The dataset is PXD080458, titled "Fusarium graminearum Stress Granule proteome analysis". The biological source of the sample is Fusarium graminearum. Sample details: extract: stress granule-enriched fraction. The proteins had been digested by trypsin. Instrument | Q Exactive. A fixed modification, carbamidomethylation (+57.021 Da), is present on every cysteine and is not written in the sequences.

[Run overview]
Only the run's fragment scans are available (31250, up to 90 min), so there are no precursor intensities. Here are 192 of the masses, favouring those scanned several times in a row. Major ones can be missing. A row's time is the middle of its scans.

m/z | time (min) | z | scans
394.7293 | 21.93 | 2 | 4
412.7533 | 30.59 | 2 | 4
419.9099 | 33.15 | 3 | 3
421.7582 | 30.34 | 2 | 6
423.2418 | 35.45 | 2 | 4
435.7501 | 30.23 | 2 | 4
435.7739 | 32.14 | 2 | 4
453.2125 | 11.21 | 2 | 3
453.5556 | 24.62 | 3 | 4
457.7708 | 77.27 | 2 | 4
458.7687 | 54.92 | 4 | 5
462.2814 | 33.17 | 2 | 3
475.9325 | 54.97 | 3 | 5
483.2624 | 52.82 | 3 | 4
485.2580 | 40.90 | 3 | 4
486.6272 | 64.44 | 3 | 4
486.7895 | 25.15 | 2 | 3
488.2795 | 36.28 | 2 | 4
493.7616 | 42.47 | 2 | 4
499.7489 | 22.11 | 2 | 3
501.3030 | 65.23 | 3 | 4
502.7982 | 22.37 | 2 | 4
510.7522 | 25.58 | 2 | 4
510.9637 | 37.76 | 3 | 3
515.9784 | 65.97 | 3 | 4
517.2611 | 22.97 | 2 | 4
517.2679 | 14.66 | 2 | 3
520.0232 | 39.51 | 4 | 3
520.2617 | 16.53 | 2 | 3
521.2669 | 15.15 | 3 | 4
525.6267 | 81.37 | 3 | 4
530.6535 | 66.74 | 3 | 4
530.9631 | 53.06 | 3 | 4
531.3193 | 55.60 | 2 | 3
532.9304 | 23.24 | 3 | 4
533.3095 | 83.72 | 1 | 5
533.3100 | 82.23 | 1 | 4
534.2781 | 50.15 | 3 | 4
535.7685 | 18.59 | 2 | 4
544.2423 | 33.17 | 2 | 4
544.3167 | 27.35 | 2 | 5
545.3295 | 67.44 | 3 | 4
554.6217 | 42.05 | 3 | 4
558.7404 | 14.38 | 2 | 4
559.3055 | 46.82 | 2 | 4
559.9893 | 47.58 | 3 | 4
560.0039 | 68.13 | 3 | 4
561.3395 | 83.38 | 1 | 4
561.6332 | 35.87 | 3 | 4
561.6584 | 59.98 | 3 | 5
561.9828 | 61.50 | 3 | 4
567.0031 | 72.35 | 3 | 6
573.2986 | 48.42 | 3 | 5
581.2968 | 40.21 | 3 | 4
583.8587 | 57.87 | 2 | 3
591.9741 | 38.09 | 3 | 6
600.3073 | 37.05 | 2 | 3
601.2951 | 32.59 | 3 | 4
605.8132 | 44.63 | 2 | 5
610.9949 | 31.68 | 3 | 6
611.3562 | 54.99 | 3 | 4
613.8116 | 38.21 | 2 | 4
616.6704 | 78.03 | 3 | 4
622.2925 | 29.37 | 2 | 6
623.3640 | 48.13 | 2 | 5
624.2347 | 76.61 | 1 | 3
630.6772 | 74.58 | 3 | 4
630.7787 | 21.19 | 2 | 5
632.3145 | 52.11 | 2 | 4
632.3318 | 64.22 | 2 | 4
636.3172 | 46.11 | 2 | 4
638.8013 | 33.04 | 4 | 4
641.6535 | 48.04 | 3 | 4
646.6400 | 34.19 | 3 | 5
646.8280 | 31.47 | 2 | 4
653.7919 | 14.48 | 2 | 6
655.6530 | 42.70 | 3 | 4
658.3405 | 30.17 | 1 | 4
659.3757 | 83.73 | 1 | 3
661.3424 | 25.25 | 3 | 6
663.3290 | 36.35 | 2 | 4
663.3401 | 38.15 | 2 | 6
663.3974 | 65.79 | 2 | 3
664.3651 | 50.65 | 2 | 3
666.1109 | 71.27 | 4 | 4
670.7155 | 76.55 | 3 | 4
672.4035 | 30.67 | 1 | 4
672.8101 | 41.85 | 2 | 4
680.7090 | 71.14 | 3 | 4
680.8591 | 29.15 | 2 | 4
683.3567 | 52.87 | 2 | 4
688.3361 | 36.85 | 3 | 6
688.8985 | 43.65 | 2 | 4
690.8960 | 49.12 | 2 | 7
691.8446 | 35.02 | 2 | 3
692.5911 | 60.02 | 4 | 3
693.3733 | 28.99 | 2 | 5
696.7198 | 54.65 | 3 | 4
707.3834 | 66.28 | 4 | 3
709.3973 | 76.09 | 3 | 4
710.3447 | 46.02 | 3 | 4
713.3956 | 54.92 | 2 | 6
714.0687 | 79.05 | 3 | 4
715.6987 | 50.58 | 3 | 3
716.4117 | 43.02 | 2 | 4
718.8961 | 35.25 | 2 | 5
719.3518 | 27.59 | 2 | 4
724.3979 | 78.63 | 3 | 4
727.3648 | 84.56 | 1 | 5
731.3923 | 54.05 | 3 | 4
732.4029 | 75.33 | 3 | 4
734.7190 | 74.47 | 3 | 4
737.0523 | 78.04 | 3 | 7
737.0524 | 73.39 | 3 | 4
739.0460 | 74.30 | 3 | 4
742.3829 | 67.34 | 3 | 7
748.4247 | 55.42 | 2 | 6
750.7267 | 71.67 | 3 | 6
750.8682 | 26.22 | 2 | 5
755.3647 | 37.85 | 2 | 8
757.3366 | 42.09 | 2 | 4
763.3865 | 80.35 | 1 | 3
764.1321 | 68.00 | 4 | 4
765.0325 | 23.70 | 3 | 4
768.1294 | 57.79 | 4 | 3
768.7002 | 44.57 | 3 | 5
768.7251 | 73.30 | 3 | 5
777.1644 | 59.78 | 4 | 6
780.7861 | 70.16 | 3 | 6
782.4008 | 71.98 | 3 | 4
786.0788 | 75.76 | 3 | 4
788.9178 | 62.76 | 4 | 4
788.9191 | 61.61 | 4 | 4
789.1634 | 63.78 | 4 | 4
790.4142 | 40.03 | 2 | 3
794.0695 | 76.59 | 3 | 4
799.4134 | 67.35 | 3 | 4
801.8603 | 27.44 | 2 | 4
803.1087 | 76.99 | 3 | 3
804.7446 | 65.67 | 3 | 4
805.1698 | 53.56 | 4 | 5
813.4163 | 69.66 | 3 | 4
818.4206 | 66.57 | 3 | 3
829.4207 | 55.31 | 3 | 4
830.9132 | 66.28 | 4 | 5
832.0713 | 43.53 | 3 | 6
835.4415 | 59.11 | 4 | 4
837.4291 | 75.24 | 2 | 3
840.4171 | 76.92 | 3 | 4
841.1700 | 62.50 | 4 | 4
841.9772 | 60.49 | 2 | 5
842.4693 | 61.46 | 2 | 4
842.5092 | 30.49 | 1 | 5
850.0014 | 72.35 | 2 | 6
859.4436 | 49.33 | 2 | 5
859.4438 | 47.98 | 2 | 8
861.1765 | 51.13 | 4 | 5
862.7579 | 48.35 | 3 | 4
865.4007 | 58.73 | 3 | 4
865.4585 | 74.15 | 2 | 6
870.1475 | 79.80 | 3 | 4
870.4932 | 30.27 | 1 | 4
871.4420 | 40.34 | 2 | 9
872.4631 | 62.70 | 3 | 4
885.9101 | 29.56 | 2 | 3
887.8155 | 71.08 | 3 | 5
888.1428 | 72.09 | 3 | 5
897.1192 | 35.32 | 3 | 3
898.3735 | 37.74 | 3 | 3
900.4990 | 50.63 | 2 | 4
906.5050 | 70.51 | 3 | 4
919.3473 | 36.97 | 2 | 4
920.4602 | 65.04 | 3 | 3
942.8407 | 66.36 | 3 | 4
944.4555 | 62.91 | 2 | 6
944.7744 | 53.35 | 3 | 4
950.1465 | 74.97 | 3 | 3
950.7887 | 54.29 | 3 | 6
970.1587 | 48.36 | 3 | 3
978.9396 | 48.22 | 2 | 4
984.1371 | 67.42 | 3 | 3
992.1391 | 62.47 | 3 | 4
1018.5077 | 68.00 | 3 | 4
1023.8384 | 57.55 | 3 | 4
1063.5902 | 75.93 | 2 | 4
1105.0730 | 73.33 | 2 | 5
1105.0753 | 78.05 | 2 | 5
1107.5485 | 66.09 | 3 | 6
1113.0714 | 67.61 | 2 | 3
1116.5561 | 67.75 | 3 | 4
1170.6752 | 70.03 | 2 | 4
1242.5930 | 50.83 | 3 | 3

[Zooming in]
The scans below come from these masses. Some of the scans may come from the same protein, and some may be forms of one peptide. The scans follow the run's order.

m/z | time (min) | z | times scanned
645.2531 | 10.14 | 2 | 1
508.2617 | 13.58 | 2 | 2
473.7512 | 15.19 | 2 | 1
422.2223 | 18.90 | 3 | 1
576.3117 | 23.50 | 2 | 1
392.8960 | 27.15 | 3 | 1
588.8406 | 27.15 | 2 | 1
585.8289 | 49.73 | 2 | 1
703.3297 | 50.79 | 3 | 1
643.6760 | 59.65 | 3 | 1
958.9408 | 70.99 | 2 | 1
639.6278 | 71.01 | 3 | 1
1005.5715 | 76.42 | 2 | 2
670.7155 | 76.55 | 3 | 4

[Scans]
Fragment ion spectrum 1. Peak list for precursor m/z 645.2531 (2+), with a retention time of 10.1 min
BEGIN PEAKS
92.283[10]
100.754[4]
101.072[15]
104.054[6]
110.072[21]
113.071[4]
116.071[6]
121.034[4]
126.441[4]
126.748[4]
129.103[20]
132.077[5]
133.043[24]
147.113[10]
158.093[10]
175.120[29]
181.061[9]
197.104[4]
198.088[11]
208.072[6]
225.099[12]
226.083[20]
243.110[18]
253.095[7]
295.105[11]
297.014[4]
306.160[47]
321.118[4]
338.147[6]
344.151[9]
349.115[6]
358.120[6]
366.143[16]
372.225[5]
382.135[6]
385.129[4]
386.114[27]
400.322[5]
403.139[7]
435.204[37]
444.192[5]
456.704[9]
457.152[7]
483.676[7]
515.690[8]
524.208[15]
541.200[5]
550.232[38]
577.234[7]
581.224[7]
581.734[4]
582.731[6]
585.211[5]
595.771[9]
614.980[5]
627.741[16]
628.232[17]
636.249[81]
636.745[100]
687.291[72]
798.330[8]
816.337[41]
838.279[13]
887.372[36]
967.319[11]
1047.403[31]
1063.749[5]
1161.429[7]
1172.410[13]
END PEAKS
Assignments:
175.12  y1
306.16  y2
435.20  y3
550.23  y4
687.29  y5
344.15  y5^2
816.34  y6
887.37  y7
444.19  y7^2
1047.40  y8
524.21  y8^2
581.22  y9^2
243.11  b2
403.14  b3
158.09  y1-NH3
798.33  y6-H2O
515.69  y8-NH3^2
225.10  b2-H2O
226.08  b2-NH3
385.13  b3-H2O
386.11  b3-NH3
457.15  b4-NH3
585.21  b5-H2O
838.28  b7-NH3
967.32  b8-NH3
483.68  b8-H2O^2
101.07  a1
636.25  p-H2O^2
636.75  p-NH3^2
253.10  HD internal
338.15  AEH internal
382.14  EHD internal
104.05  immonium M
110.07  immonium H
133.04  immonium C(cam)
Candidate sequences:
* QNCAEHDEMR [very high]

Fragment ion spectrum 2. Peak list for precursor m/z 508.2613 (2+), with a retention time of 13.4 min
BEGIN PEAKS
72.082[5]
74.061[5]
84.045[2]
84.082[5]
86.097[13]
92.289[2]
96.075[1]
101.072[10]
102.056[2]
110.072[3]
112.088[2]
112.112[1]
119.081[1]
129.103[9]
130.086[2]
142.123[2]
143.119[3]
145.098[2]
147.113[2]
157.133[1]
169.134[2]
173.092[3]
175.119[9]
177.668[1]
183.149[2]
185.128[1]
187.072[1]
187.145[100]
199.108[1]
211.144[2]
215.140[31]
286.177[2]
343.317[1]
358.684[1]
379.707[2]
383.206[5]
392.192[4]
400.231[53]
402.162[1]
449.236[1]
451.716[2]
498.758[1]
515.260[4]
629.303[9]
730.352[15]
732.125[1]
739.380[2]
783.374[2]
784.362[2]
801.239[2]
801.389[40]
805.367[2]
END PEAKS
Assignments:
175.12  y1
400.23  y3
515.26  y4
629.30  y5
730.35  y6
801.39  y7
215.14  b2
286.18  b3
383.21  y3-NH3
783.37  y7-H2O
784.36  y7-NH3
392.19  y7-H2O^2
74.06  a1
187.15  a2
145.10  AT-CO internal
157.13  LA-CO internal
173.09  AT internal
185.13  LA internal
402.16  ATND internal
84.05  immonium Q-NH3
86.10  immonium L/I
101.07  immonium Q
112.09  immonium R-NH3
Candidate sequences:
* TLATNDPQR [very high]

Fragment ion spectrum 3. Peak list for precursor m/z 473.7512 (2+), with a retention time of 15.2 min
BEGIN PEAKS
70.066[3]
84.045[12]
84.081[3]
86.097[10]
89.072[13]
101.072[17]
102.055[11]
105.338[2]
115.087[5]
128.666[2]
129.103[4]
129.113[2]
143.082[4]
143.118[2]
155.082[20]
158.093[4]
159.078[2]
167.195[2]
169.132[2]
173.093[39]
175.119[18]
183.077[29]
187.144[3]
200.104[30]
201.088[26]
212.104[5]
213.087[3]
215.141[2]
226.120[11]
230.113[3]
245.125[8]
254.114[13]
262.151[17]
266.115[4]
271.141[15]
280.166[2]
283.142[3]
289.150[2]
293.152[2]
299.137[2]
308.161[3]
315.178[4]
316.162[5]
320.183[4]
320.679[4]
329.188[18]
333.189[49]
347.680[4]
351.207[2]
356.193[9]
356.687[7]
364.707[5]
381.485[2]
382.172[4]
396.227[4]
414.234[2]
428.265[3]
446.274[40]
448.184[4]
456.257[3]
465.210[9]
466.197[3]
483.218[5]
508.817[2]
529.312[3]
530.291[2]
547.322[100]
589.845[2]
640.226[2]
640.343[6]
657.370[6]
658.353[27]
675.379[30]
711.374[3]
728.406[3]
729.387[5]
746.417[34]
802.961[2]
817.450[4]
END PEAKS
Assignments:
175.12  y1
262.15  y2
333.19  y3
446.27  y4
547.32  y5
675.38  y6
746.42  y7
817.45  y8
201.09  b2
158.09  y1-NH3
245.13  y2-NH3
315.18  y3-H2O
316.16  y3-NH3
428.27  y4-H2O
529.31  y5-H2O
530.29  y5-NH3
657.37  y6-H2O
658.35  y6-NH3
329.19  y6-H2O^2
728.41  y7-H2O
729.39  y7-NH3
364.71  y7-H2O^2
183.08  b2-H2O
254.11  b3-H2O
382.17  b4-H2O
483.22  b5-H2O
102.06  a1
173.09  a2
115.09  AA-CO internal
143.08  AA internal
159.08  AS internal
187.14  TL-CO internal
200.10  AQ internal
212.10  QT-H2O internal
215.14  TL internal
230.11  QT internal
271.14  AAQ internal
414.23  AQTL internal
84.05  immonium E-H2O
86.10  immonium L/I
101.07  immonium Q
129.11  immonium R
Candidate sequences:
* EAAQTLASR [very high]

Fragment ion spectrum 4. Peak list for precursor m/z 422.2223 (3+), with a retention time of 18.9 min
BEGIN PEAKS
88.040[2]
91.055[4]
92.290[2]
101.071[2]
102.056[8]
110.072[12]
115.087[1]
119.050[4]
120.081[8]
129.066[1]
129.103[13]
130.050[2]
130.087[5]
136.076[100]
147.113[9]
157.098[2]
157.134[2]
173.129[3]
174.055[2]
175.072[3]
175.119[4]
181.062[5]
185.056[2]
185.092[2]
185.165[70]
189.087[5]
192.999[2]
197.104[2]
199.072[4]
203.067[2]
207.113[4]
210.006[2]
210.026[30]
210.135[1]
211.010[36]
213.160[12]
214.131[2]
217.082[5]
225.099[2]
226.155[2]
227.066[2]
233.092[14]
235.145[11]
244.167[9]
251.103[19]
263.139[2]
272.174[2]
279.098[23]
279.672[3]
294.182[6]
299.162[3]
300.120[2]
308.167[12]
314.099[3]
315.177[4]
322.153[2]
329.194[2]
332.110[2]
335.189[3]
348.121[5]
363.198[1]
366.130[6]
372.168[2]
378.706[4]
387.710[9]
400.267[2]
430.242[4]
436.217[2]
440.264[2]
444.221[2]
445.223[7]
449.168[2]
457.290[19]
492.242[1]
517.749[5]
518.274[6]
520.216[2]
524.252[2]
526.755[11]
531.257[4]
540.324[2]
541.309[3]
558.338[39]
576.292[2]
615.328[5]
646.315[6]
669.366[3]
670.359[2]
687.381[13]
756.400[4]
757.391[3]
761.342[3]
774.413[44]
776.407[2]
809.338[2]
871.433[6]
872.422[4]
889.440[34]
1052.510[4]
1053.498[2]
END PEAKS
Assignments:
147.11  y1
244.17  y2
400.27  y3
457.29  y4
558.34  y5
279.67  y5^2
687.38  y6
774.41  y7
387.71  y7^2
889.44  y8
445.22  y8^2
1052.51  y9
526.76  y9^2
576.29  y10^2
213.16  b2
129.10  y1-H2O
130.09  y1-NH3
226.16  y2-H2O
440.26  y4-NH3
540.32  y5-H2O
541.31  y5-NH3
669.37  y6-H2O
670.36  y6-NH3
335.19  y6-H2O^2
756.40  y7-H2O
757.39  y7-NH3
378.71  y7-H2O^2
871.43  y8-H2O
872.42  y8-NH3
436.22  y8-H2O^2
517.75  y9-H2O^2
185.17  a2
175.07  DS-CO internal
185.06  DS-H2O internal
189.09  SE-CO internal
199.07  SE-H2O internal
203.07  DS internal
214.13  GR internal
217.08  SE internal
235.15  VY-CO internal
251.10  YD-CO internal
263.14  VY internal
279.10  YD internal
314.10  DSE-H2O internal
315.18  TGR internal
332.11  DSE internal
348.12  YDS-H2O internal
366.13  YDS internal
444.22  ETGR internal
88.04  immonium D
102.06  immonium E
136.08  immonium Y
Candidate sequences:
* LVYDSETGRPK [very high]

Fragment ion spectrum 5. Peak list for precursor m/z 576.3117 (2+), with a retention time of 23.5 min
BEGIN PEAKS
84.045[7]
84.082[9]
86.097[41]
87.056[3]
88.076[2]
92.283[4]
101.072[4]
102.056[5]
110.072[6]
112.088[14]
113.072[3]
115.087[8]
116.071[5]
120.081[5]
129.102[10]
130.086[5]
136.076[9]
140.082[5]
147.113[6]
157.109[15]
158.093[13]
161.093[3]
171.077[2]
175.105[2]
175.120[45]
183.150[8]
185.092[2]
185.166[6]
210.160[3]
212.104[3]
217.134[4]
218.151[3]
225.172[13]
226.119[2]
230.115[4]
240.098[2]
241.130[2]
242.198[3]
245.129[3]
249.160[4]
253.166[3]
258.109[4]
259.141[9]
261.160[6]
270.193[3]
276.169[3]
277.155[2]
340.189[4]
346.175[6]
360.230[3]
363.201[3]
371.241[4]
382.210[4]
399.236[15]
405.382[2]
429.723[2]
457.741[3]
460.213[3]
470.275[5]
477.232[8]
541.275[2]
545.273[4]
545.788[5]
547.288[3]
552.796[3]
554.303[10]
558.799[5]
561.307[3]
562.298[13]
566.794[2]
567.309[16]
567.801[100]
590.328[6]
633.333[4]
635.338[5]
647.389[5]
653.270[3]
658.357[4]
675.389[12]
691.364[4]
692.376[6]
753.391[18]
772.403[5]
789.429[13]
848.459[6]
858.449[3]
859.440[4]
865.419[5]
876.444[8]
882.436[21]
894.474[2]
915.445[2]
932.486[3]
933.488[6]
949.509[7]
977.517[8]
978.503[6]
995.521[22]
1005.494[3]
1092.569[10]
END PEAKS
Assignments:
175.12  y1
276.17  y2
363.20  y3
590.33  y5
753.39  y6
882.44  y7
995.52  y8
270.19  b2
399.24  b3
562.30  b4
675.39  b5
789.43  b6
977.52  b8
157.11  y1-H2O
158.09  y1-NH3
259.14  y2-NH3
346.18  y3-NH3
460.21  y4-NH3
865.42  y7-NH3
978.50  y8-NH3
253.17  b2-NH3
382.21  b3-NH3
545.27  b4-NH3
658.36  b5-NH3
772.40  b6-NH3
858.45  b7-H2O
859.44  b7-NH3
429.72  b7-H2O^2
242.20  a2
371.24  a3
647.39  a5
949.51  a8
567.31  p-H2O^2
567.80  p-NH3^2
249.16  YL-CO internal
277.16  YL internal
84.05  immonium E-H2O
86.10  immonium L/I
87.06  immonium N
102.06  immonium E
112.09  immonium R-NH3
136.08  immonium Y
Candidate sequences:
* RLEYLNSTR [very high]

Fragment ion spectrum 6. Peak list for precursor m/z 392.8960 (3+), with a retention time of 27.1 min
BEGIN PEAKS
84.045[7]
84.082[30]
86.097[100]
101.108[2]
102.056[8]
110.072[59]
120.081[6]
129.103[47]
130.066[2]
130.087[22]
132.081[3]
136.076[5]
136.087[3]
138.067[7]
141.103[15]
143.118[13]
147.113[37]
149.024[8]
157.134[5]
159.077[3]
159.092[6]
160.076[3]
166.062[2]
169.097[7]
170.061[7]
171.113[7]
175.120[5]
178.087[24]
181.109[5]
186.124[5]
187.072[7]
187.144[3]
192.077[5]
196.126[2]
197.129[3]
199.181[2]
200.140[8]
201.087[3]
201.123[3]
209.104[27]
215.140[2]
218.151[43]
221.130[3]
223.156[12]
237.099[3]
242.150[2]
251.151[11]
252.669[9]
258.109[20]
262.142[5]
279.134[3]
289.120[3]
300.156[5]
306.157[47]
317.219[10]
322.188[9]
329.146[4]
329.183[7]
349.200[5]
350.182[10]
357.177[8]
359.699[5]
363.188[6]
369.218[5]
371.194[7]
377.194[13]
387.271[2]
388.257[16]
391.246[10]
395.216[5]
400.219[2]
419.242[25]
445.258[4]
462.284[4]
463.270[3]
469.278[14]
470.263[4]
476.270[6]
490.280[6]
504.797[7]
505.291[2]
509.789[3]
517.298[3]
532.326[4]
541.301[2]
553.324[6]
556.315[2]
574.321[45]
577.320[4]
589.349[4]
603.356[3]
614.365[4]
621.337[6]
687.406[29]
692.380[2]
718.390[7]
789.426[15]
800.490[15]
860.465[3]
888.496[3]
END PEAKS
Assignments:
147.11  y1
218.15  y2
317.22  y3
388.26  y4
517.30  y5
574.32  y6
687.41  y7
800.49  y8
469.28  y9^2
504.80  y10^2
553.32  y11^2
369.22  y11^3
169.10  b2
377.19  b4
490.28  b5
789.43  b8
395.22  b8^2
860.47  b9
129.10  y1-H2O
130.09  y1-NH3
200.14  y2-H2O
201.12  y2-NH3
556.32  y6-H2O
141.10  a2
349.20  a4
462.28  a5
143.12  LG-CO internal
159.08  GE-CO internal
171.11  LG internal
181.11  AH-CO internal
187.07  GE internal
201.09  EA internal
209.10  AH internal
223.16  HI-CO internal
242.15  AVA internal
251.15  HI internal
258.11  GEA internal
300.16  LGE internal
306.16  PAH internal
322.19  AHI internal
357.18  GEAV internal
371.19  LGEA internal
419.24  PAHI internal
532.33  PAHIL internal
589.35  PAHILG internal
84.05  immonium E-H2O
84.08  immonium K-NH3
86.10  immonium L/I
101.11  immonium K
102.06  immonium E
110.07  immonium H
Candidate sequences:
* APAHILGEAVAK [very high]

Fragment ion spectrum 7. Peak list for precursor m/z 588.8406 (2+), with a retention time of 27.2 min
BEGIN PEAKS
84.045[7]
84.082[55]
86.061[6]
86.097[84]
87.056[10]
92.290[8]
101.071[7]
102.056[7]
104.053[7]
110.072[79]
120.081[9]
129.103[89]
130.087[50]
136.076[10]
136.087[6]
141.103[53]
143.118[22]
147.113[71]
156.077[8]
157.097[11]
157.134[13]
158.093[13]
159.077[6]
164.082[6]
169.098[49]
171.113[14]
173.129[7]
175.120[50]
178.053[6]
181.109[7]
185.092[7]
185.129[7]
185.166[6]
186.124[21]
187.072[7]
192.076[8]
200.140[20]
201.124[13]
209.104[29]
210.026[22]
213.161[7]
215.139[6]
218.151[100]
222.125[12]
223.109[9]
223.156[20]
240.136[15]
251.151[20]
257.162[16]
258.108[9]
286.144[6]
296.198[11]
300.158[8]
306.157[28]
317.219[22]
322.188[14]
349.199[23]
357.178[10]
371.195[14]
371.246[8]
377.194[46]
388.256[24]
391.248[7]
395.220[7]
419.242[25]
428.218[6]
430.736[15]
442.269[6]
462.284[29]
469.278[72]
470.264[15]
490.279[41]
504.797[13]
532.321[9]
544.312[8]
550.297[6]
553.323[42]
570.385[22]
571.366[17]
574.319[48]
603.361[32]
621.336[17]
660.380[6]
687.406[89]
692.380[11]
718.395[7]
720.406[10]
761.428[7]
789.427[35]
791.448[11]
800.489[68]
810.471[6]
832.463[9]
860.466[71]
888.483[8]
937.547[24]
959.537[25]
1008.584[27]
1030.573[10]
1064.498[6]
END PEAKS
The same neutral mass as scan 6, at another charge and at about the same time. Shared peaks include that scan's y3, y4, y6, y7, y8, y9^2, y10^2 and y11^2.
Assignments:
147.11  y1
218.15  y2
317.22  y3
388.26  y4
574.32  y6
687.41  y7
800.49  y8
937.55  y9
469.28  y9^2
1008.58  y10
504.80  y10^2
553.32  y11^2
169.10  b2
240.14  b3
377.19  b4
490.28  b5
603.36  b6
660.38  b7
789.43  b8
395.22  b8^2
860.47  b9
430.74  b9^2
959.54  b10
1030.57  b11
129.10  y1-H2O
130.09  y1-NH3
200.14  y2-H2O
201.12  y2-NH3
222.13  b3-H2O
141.10  a2
349.20  a4
462.28  a5
761.43  a8
143.12  LG-CO internal
159.08  GE-CO internal
171.11  LG internal
181.11  AH-CO internal
187.07  GE internal
209.10  AH internal
223.16  HI-CO internal
251.15  HI internal
258.11  GEA internal
300.16  LGE internal
306.16  PAH internal
322.19  AHI internal
357.18  GEAV internal
371.20  LGEA internal
419.24  PAHI internal
84.05  immonium E-H2O
84.08  immonium K-NH3
86.10  immonium L/I
102.06  immonium E
110.07  immonium H
Candidate sequences:
* APAHILGEAVAK [very high]

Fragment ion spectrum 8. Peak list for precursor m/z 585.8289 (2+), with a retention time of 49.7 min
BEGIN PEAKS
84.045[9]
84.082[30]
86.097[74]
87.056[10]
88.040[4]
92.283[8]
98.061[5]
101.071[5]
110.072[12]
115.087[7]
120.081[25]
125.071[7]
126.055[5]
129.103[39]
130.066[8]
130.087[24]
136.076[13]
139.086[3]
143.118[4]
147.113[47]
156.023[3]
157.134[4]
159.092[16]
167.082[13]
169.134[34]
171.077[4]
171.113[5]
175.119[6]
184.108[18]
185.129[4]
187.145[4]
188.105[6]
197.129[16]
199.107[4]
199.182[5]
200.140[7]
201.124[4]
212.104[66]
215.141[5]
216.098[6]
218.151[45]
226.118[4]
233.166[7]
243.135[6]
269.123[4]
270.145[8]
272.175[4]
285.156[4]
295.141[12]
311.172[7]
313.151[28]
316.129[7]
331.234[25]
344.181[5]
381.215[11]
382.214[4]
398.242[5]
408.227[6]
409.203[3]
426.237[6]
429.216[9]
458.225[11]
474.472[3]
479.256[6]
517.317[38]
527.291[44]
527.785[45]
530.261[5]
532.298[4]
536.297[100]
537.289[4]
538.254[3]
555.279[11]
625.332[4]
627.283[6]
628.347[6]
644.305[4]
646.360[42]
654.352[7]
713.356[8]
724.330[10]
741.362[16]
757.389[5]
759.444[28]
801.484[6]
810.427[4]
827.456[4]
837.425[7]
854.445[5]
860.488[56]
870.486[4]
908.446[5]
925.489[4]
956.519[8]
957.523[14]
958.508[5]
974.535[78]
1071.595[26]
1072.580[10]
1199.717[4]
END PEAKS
Assignments:
147.11  y1
218.15  y2
331.23  y3
517.32  y4
646.36  y5
759.44  y6
860.49  y7
974.54  y8
1071.60  y9
536.30  y9^2
197.13  b2
311.17  b3
654.35  b6
129.10  y1-H2O
130.09  y1-NH3
200.14  y2-H2O
201.12  y2-NH3
628.35  y5-H2O
956.52  y8-H2O
479.26  y8-NH3^2
527.29  y9-H2O^2
527.79  y9-NH3^2
169.13  a2
157.13  LA-CO internal
184.11  PN-CO internal
185.13  LA internal
187.15  TL-CO internal
188.11  NT-CO internal
212.10  PN internal
215.14  TL internal
216.10  NT internal
243.14  LE internal
295.14  PNT-H2O internal
313.15  PNT internal
316.13  EW internal
344.18  TLE internal
426.24  PNTL internal
429.22  LEW internal
458.23  NTLE internal
530.26  TLEW internal
555.28  PNTLE internal
741.36  PNTLEW internal
84.05  immonium E-H2O
84.08  immonium K-NH3
86.10  immonium L/I
87.06  immonium N
159.09  immonium W
Candidate sequences:
* VPNTLEWLAK [very high]

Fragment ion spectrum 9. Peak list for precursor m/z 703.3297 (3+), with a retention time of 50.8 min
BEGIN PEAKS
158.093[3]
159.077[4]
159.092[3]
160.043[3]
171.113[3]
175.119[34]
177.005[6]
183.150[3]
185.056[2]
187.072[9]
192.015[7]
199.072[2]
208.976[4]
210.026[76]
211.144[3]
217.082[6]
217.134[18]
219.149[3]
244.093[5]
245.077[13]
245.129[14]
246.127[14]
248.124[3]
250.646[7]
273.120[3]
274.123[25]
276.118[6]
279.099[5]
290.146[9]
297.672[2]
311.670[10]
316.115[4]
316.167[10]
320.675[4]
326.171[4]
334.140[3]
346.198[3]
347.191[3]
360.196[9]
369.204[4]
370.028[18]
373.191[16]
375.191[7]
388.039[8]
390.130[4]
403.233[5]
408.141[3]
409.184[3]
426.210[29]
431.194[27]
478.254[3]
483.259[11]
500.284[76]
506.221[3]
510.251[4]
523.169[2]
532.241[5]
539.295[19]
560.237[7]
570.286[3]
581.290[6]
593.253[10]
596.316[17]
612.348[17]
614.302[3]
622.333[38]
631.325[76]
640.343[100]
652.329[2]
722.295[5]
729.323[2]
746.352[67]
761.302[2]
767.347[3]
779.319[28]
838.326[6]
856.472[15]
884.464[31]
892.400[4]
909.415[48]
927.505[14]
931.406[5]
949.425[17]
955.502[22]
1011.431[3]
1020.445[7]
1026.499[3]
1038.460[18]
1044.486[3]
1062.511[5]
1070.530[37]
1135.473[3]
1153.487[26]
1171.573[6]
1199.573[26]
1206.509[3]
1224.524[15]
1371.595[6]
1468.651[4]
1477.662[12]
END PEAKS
Assignments:
175.12  y1
290.15  y2
403.23  y3
500.28  y4
250.65  y4^2
631.33  y5
316.17  y5^2
746.35  y6
909.42  y7
1038.46  y8
1153.49  y9
1224.52  y10
1371.60  y11
1468.65  y12
426.21  b4
539.30  b5
640.34  b6
320.68  b6^2
369.20  b7^2
884.46  b8
955.50  b9
478.25  b9^2
1070.53  b10
1199.57  b11
1477.66  b13
158.09  y1-NH3
273.12  y2-NH3
483.26  y4-NH3
614.30  y5-NH3
729.32  y6-NH3
1020.45  y8-H2O
1135.47  y9-H2O
1206.51  y10-H2O
409.18  b4-NH3
622.33  b6-H2O
311.67  b6-H2O^2
360.20  b7-H2O^2
612.35  a6
856.47  a8
927.51  a9
1171.57  a11
159.08  AD-CO internal
183.15  PL-CO internal
187.07  AD internal
211.14  PL internal
217.08  DE-CO internal
217.13  PF-CO internal
245.08  DE internal
245.13  PF internal
279.10  YD internal
316.12  ADE internal
326.17  PDL internal
334.14  FAD internal
390.13  DEY-H2O internal
408.14  DEY internal
431.19  PFAD internal
523.17  DEYD internal
560.24  PFADE internal
Candidate sequences:
* RGPDLTPFADEYDMPLDR [very high]

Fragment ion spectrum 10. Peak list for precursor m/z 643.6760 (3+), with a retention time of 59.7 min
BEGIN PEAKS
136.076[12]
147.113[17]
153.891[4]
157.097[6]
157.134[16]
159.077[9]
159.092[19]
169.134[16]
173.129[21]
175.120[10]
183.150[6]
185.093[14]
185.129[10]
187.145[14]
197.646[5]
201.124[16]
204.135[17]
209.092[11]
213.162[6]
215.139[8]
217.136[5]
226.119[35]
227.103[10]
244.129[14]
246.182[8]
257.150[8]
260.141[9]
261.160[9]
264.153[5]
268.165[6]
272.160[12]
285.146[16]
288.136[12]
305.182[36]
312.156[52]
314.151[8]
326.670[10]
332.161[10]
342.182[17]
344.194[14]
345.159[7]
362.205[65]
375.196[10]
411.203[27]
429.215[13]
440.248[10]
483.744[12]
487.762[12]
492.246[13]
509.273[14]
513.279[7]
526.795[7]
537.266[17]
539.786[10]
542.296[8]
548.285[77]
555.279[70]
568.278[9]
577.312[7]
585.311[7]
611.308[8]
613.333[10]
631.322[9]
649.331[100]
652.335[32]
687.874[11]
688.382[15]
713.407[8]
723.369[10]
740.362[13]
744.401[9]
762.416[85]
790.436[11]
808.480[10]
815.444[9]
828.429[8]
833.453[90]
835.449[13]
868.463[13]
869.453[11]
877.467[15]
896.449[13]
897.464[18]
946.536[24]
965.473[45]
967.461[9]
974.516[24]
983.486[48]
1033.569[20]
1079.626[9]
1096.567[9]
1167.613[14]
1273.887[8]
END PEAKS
Assignments:
147.11  y1
204.14  y2
305.18  y3
362.21  y4
548.29  y5
649.33  y6
762.42  y7
833.45  y8
946.54  y9
1033.57  y10
687.87  y13^2
244.13  b2
440.25  b4
555.28  b5
652.34  b6
326.67  b6^2
375.20  b7^2
896.45  b8
983.49  b9
492.25  b9^2
1096.57  b10
1167.61  b11
344.19  y4-H2O
631.32  y6-H2O
744.40  y7-H2O
815.44  y8-H2O
226.12  b2-H2O
227.10  b2-NH3
537.27  b5-H2O
965.47  b9-H2O
539.79  b10-H2O^2
868.46  a8
157.13  LA-CO internal
159.08  GT internal
173.13  SL-CO internal
185.13  LA internal
187.15  LT-CO internal
201.12  SL internal
215.14  LT internal
260.14  TW-CO internal
272.16  SLA internal
288.14  TW internal
312.16  PVD internal
314.15  PFS-H2O internal
332.16  PFS internal
342.18  PPF internal
345.16  TWG internal
429.22  PPFS internal
542.30  PPFSL internal
613.33  PPFSLA internal
159.09  immonium W
688.38  y13^2 M+1
Candidate sequences:
* DKPVDPPFSLALTWGTGK [very high]

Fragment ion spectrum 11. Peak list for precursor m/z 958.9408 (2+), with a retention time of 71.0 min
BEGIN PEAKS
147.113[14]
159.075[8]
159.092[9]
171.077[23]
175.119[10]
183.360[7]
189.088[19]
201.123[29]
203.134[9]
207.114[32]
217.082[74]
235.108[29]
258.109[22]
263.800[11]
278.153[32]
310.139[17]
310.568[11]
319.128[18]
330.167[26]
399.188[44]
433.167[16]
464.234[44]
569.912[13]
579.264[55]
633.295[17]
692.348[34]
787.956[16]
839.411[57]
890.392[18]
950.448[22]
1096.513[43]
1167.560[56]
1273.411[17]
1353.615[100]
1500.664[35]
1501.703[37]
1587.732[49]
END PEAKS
Assignments:
147.11  y1
278.15  y2
464.23  y3
579.26  y4
692.35  y5
839.41  y6
1096.51  y8
1167.56  y9
1353.62  y11
1500.66  y12
1587.73  y13
217.08  b2
330.17  b3
950.45  y7-NH3
399.19  b4-H2O
189.09  a2
201.12  IS internal
207.11  SF-CO internal
235.11  SF internal
258.11  EQ internal
159.09  immonium W
Candidate sequences:
* TDISFGEAEQFLDWMK [very high]

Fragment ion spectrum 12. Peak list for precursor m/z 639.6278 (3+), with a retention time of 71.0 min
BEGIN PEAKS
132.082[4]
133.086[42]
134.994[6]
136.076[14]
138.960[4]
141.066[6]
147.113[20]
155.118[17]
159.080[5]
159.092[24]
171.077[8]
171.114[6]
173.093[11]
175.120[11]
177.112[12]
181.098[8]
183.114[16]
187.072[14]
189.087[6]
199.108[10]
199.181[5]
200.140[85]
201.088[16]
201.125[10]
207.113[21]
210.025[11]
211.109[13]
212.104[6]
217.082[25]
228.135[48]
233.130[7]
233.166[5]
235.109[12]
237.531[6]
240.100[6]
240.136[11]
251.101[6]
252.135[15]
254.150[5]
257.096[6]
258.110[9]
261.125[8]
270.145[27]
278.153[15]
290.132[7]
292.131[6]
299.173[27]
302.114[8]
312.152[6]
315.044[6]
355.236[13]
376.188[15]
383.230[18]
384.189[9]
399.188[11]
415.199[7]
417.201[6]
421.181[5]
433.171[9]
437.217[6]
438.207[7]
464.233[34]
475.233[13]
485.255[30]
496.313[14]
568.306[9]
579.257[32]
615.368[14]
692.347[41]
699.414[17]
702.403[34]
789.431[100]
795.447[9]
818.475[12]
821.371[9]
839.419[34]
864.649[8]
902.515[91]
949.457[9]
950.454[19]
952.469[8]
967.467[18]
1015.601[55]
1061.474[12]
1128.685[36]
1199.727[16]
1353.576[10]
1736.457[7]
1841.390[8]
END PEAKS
Same neutral mass as scan 11, in a different charge state and at about the same time. Shared peaks include that scan's b2, y1, y2, y3, y4, y5 and y6.
Assignments:
147.11  y1
278.15  y2
464.23  y3
579.26  y4
290.13  y4^2
692.35  y5
839.42  y6
967.47  y7
217.08  b2
417.20  b4
821.37  b8
261.13  y2-NH3
949.46  y7-H2O
950.45  y7-NH3
475.23  y7-H2O^2
312.15  b3-H2O
399.19  b4-H2O
189.09  a2
240.10  GEA-H2O internal
258.11  GEA internal
292.13  SFG internal
376.19  FLD internal
415.20  LDW internal
159.09  immonium W
Candidate sequences:
* TDISFGEAEQFLDWMK [very high]

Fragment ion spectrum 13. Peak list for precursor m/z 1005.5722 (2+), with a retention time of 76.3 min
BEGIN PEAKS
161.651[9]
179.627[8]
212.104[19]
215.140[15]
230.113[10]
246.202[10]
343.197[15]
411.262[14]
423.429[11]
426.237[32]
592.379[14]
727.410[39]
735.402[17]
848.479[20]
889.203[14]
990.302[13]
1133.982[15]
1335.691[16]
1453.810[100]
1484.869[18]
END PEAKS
Assignments:
1453.81  y13
727.41  y13^2
215.14  b2
343.20  b3
426.24  b4-H2O
212.10  QT-H2O internal
230.11  QT internal
Candidate sequences:
* TLQTLPPAQLLDILSQMK [low]

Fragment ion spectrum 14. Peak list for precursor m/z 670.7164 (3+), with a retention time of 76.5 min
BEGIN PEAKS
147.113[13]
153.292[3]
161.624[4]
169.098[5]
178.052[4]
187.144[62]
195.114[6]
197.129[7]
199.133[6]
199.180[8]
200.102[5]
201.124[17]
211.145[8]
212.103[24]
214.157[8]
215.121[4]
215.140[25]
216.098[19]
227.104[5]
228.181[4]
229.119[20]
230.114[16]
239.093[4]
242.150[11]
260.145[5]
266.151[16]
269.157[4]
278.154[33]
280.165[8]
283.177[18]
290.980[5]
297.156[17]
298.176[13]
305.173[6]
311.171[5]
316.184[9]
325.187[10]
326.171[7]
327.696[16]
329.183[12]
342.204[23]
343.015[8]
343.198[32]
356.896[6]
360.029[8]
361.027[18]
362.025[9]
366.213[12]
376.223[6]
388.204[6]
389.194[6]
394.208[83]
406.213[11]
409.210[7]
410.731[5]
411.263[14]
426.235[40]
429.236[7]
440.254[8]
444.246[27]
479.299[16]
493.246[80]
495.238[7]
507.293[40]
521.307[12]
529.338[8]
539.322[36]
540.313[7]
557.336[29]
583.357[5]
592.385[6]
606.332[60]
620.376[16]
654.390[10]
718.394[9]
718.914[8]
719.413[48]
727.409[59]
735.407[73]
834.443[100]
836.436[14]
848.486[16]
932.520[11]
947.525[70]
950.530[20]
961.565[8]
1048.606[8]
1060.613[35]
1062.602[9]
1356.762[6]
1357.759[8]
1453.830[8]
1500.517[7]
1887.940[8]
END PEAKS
Assignments:
147.11  y1
278.15  y2
406.21  y3
493.25  y4
606.33  y5
719.41  y6
834.44  y7
947.53  y8
1060.61  y9
1356.76  y12
1453.83  y13
727.41  y13^2
215.14  b2
343.20  b3
444.25  b4
557.34  b5
654.39  b6
950.53  b9
260.15  y2-H2O
388.20  y3-H2O
409.21  y7-NH3^2
197.13  b2-H2O
325.19  b3-H2O
326.17  b3-NH3
426.24  b4-H2O
539.32  b5-H2O
932.52  b9-H2O
187.14  a2
529.34  a5
169.10  PA internal
195.11  PP internal
200.10  AQ internal
201.12  LS internal
211.15  LP internal
212.10  QT-H2O internal
214.16  LQ-CO internal
216.10  SQ internal
229.12  LD internal
230.11  QT internal
242.15  LQ internal
266.15  PPA internal
297.16  PAQ internal
311.17  LSQ-H2O internal
329.18  LSQ internal
342.20  LLD internal
394.21  PPAQ internal
429.24  DILS internal
440.25  QTLP internal
507.29  PPAQL internal
620.38  PPAQLL internal
1357.76  y12 M+1
Candidate sequences:
* TLQTLPPAQLLDILSQMK [very high]

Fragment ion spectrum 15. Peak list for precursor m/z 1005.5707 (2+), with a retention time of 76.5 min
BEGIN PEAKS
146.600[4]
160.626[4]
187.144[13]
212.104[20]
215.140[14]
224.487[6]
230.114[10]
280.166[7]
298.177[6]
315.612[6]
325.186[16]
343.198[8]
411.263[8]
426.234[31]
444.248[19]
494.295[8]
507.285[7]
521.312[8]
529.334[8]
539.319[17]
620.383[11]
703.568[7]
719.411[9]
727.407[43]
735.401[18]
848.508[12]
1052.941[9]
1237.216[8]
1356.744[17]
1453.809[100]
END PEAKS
The same neutral mass as scan 14, in a different charge state and at about the same time. Shared peaks include that scan's b2, b3, b4, y6, y12, y13 and y13^2.
Assignments:
719.41  y6
1356.74  y12
1453.81  y13
727.41  y13^2
215.14  b2
343.20  b3
444.25  b4
325.19  b3-H2O
426.23  b4-H2O
539.32  b5-H2O
187.14  a2
212.10  QT-H2O internal
230.11  QT internal
Candidate sequences:
* TLQTLPPAQLLDILSQMK [high]

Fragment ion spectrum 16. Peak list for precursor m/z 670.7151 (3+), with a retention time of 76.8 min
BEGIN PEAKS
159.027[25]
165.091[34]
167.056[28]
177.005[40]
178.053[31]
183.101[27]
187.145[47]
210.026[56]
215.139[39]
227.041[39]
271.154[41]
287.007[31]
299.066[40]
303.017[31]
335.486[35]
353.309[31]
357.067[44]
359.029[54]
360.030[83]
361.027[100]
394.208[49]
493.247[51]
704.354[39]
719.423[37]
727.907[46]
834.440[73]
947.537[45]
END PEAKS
Same precursor as scan 14 and at about the same time. The peaks in common include that scan's b2, y4, y6, y7 and y8.
Assignments:
493.25  y4
719.42  y6
834.44  y7
947.54  y8
215.14  b2
187.15  a2
394.21  PPAQ internal
Candidate sequences:
* TLQTLPPAQLLDILSQMK [high]

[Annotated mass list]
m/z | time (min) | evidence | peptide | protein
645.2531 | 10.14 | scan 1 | QNCAEHDEMR | Uncharacterized protein (A0A2H3GDS4)
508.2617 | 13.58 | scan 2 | TLATNDPQR | RRM domain-containing protein (A0A2H3FUP5)
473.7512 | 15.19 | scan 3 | EAAQTLASR | Uncharacterized protein (A0A2H3GDS4)
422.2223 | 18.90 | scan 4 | LVYDSETGRPK | RRM domain-containing protein (A0A2H3FUP5)
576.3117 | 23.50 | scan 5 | RLEYLNSTR | Uncharacterized protein (A0A2H3GDS4)
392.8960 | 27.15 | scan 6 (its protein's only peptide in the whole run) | APAHILGEAVAK | Uncharacterized protein (A0A4U9F6T2) (rests on one peptide)
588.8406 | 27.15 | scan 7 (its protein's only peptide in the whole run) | APAHILGEAVAK | Uncharacterized protein (A0A4U9F6T2) (rests on one peptide)
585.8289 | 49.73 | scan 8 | VPNTLEWLAK | Uncharacterized protein (A0A2H3GDS4)
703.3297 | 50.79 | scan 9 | RGPDLTPFADEYDMPLDR | Uncharacterized protein (A0A2H3GDS4)
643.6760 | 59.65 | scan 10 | DKPVDPPFSLALTWGTGK | Uncharacterized protein (A0A2H3GDS4)
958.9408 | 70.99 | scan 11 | TDISFGEAEQFLDWMK | Uncharacterized protein (A0A2H3GDS4)
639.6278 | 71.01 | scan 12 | TDISFGEAEQFLDWMK | Uncharacterized protein (A0A2H3GDS4)
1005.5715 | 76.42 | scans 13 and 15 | TLQTLPPAQLLDILSQMK | RRM domain-containing protein (A0A2H3FUP5)
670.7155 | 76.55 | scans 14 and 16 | TLQTLPPAQLLDILSQMK | RRM domain-containing protein (A0A2H3FUP5)

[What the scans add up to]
- Scans 1, 3, 5, 8, 9, 10, 11 and 12: 7 peptides of Uncharacterized protein (MDCFG202_LOCUS570476, A0A2H3GDS4, Gibberella zeae). These scans cover residues 12-21, 70-78, 97-114, 120-135, 209-226 and 244-262 of its 302 residues.
- Scans 2, 4, 14, 15 and 16: 3 peptides of RRM domain-containing protein (FUG_LOCUS431739, A0A2H3FUP5, Gibberella zeae). These scans cover residues 39-49 and 142-168 of its 294 residues. Scan 13 may belong here too.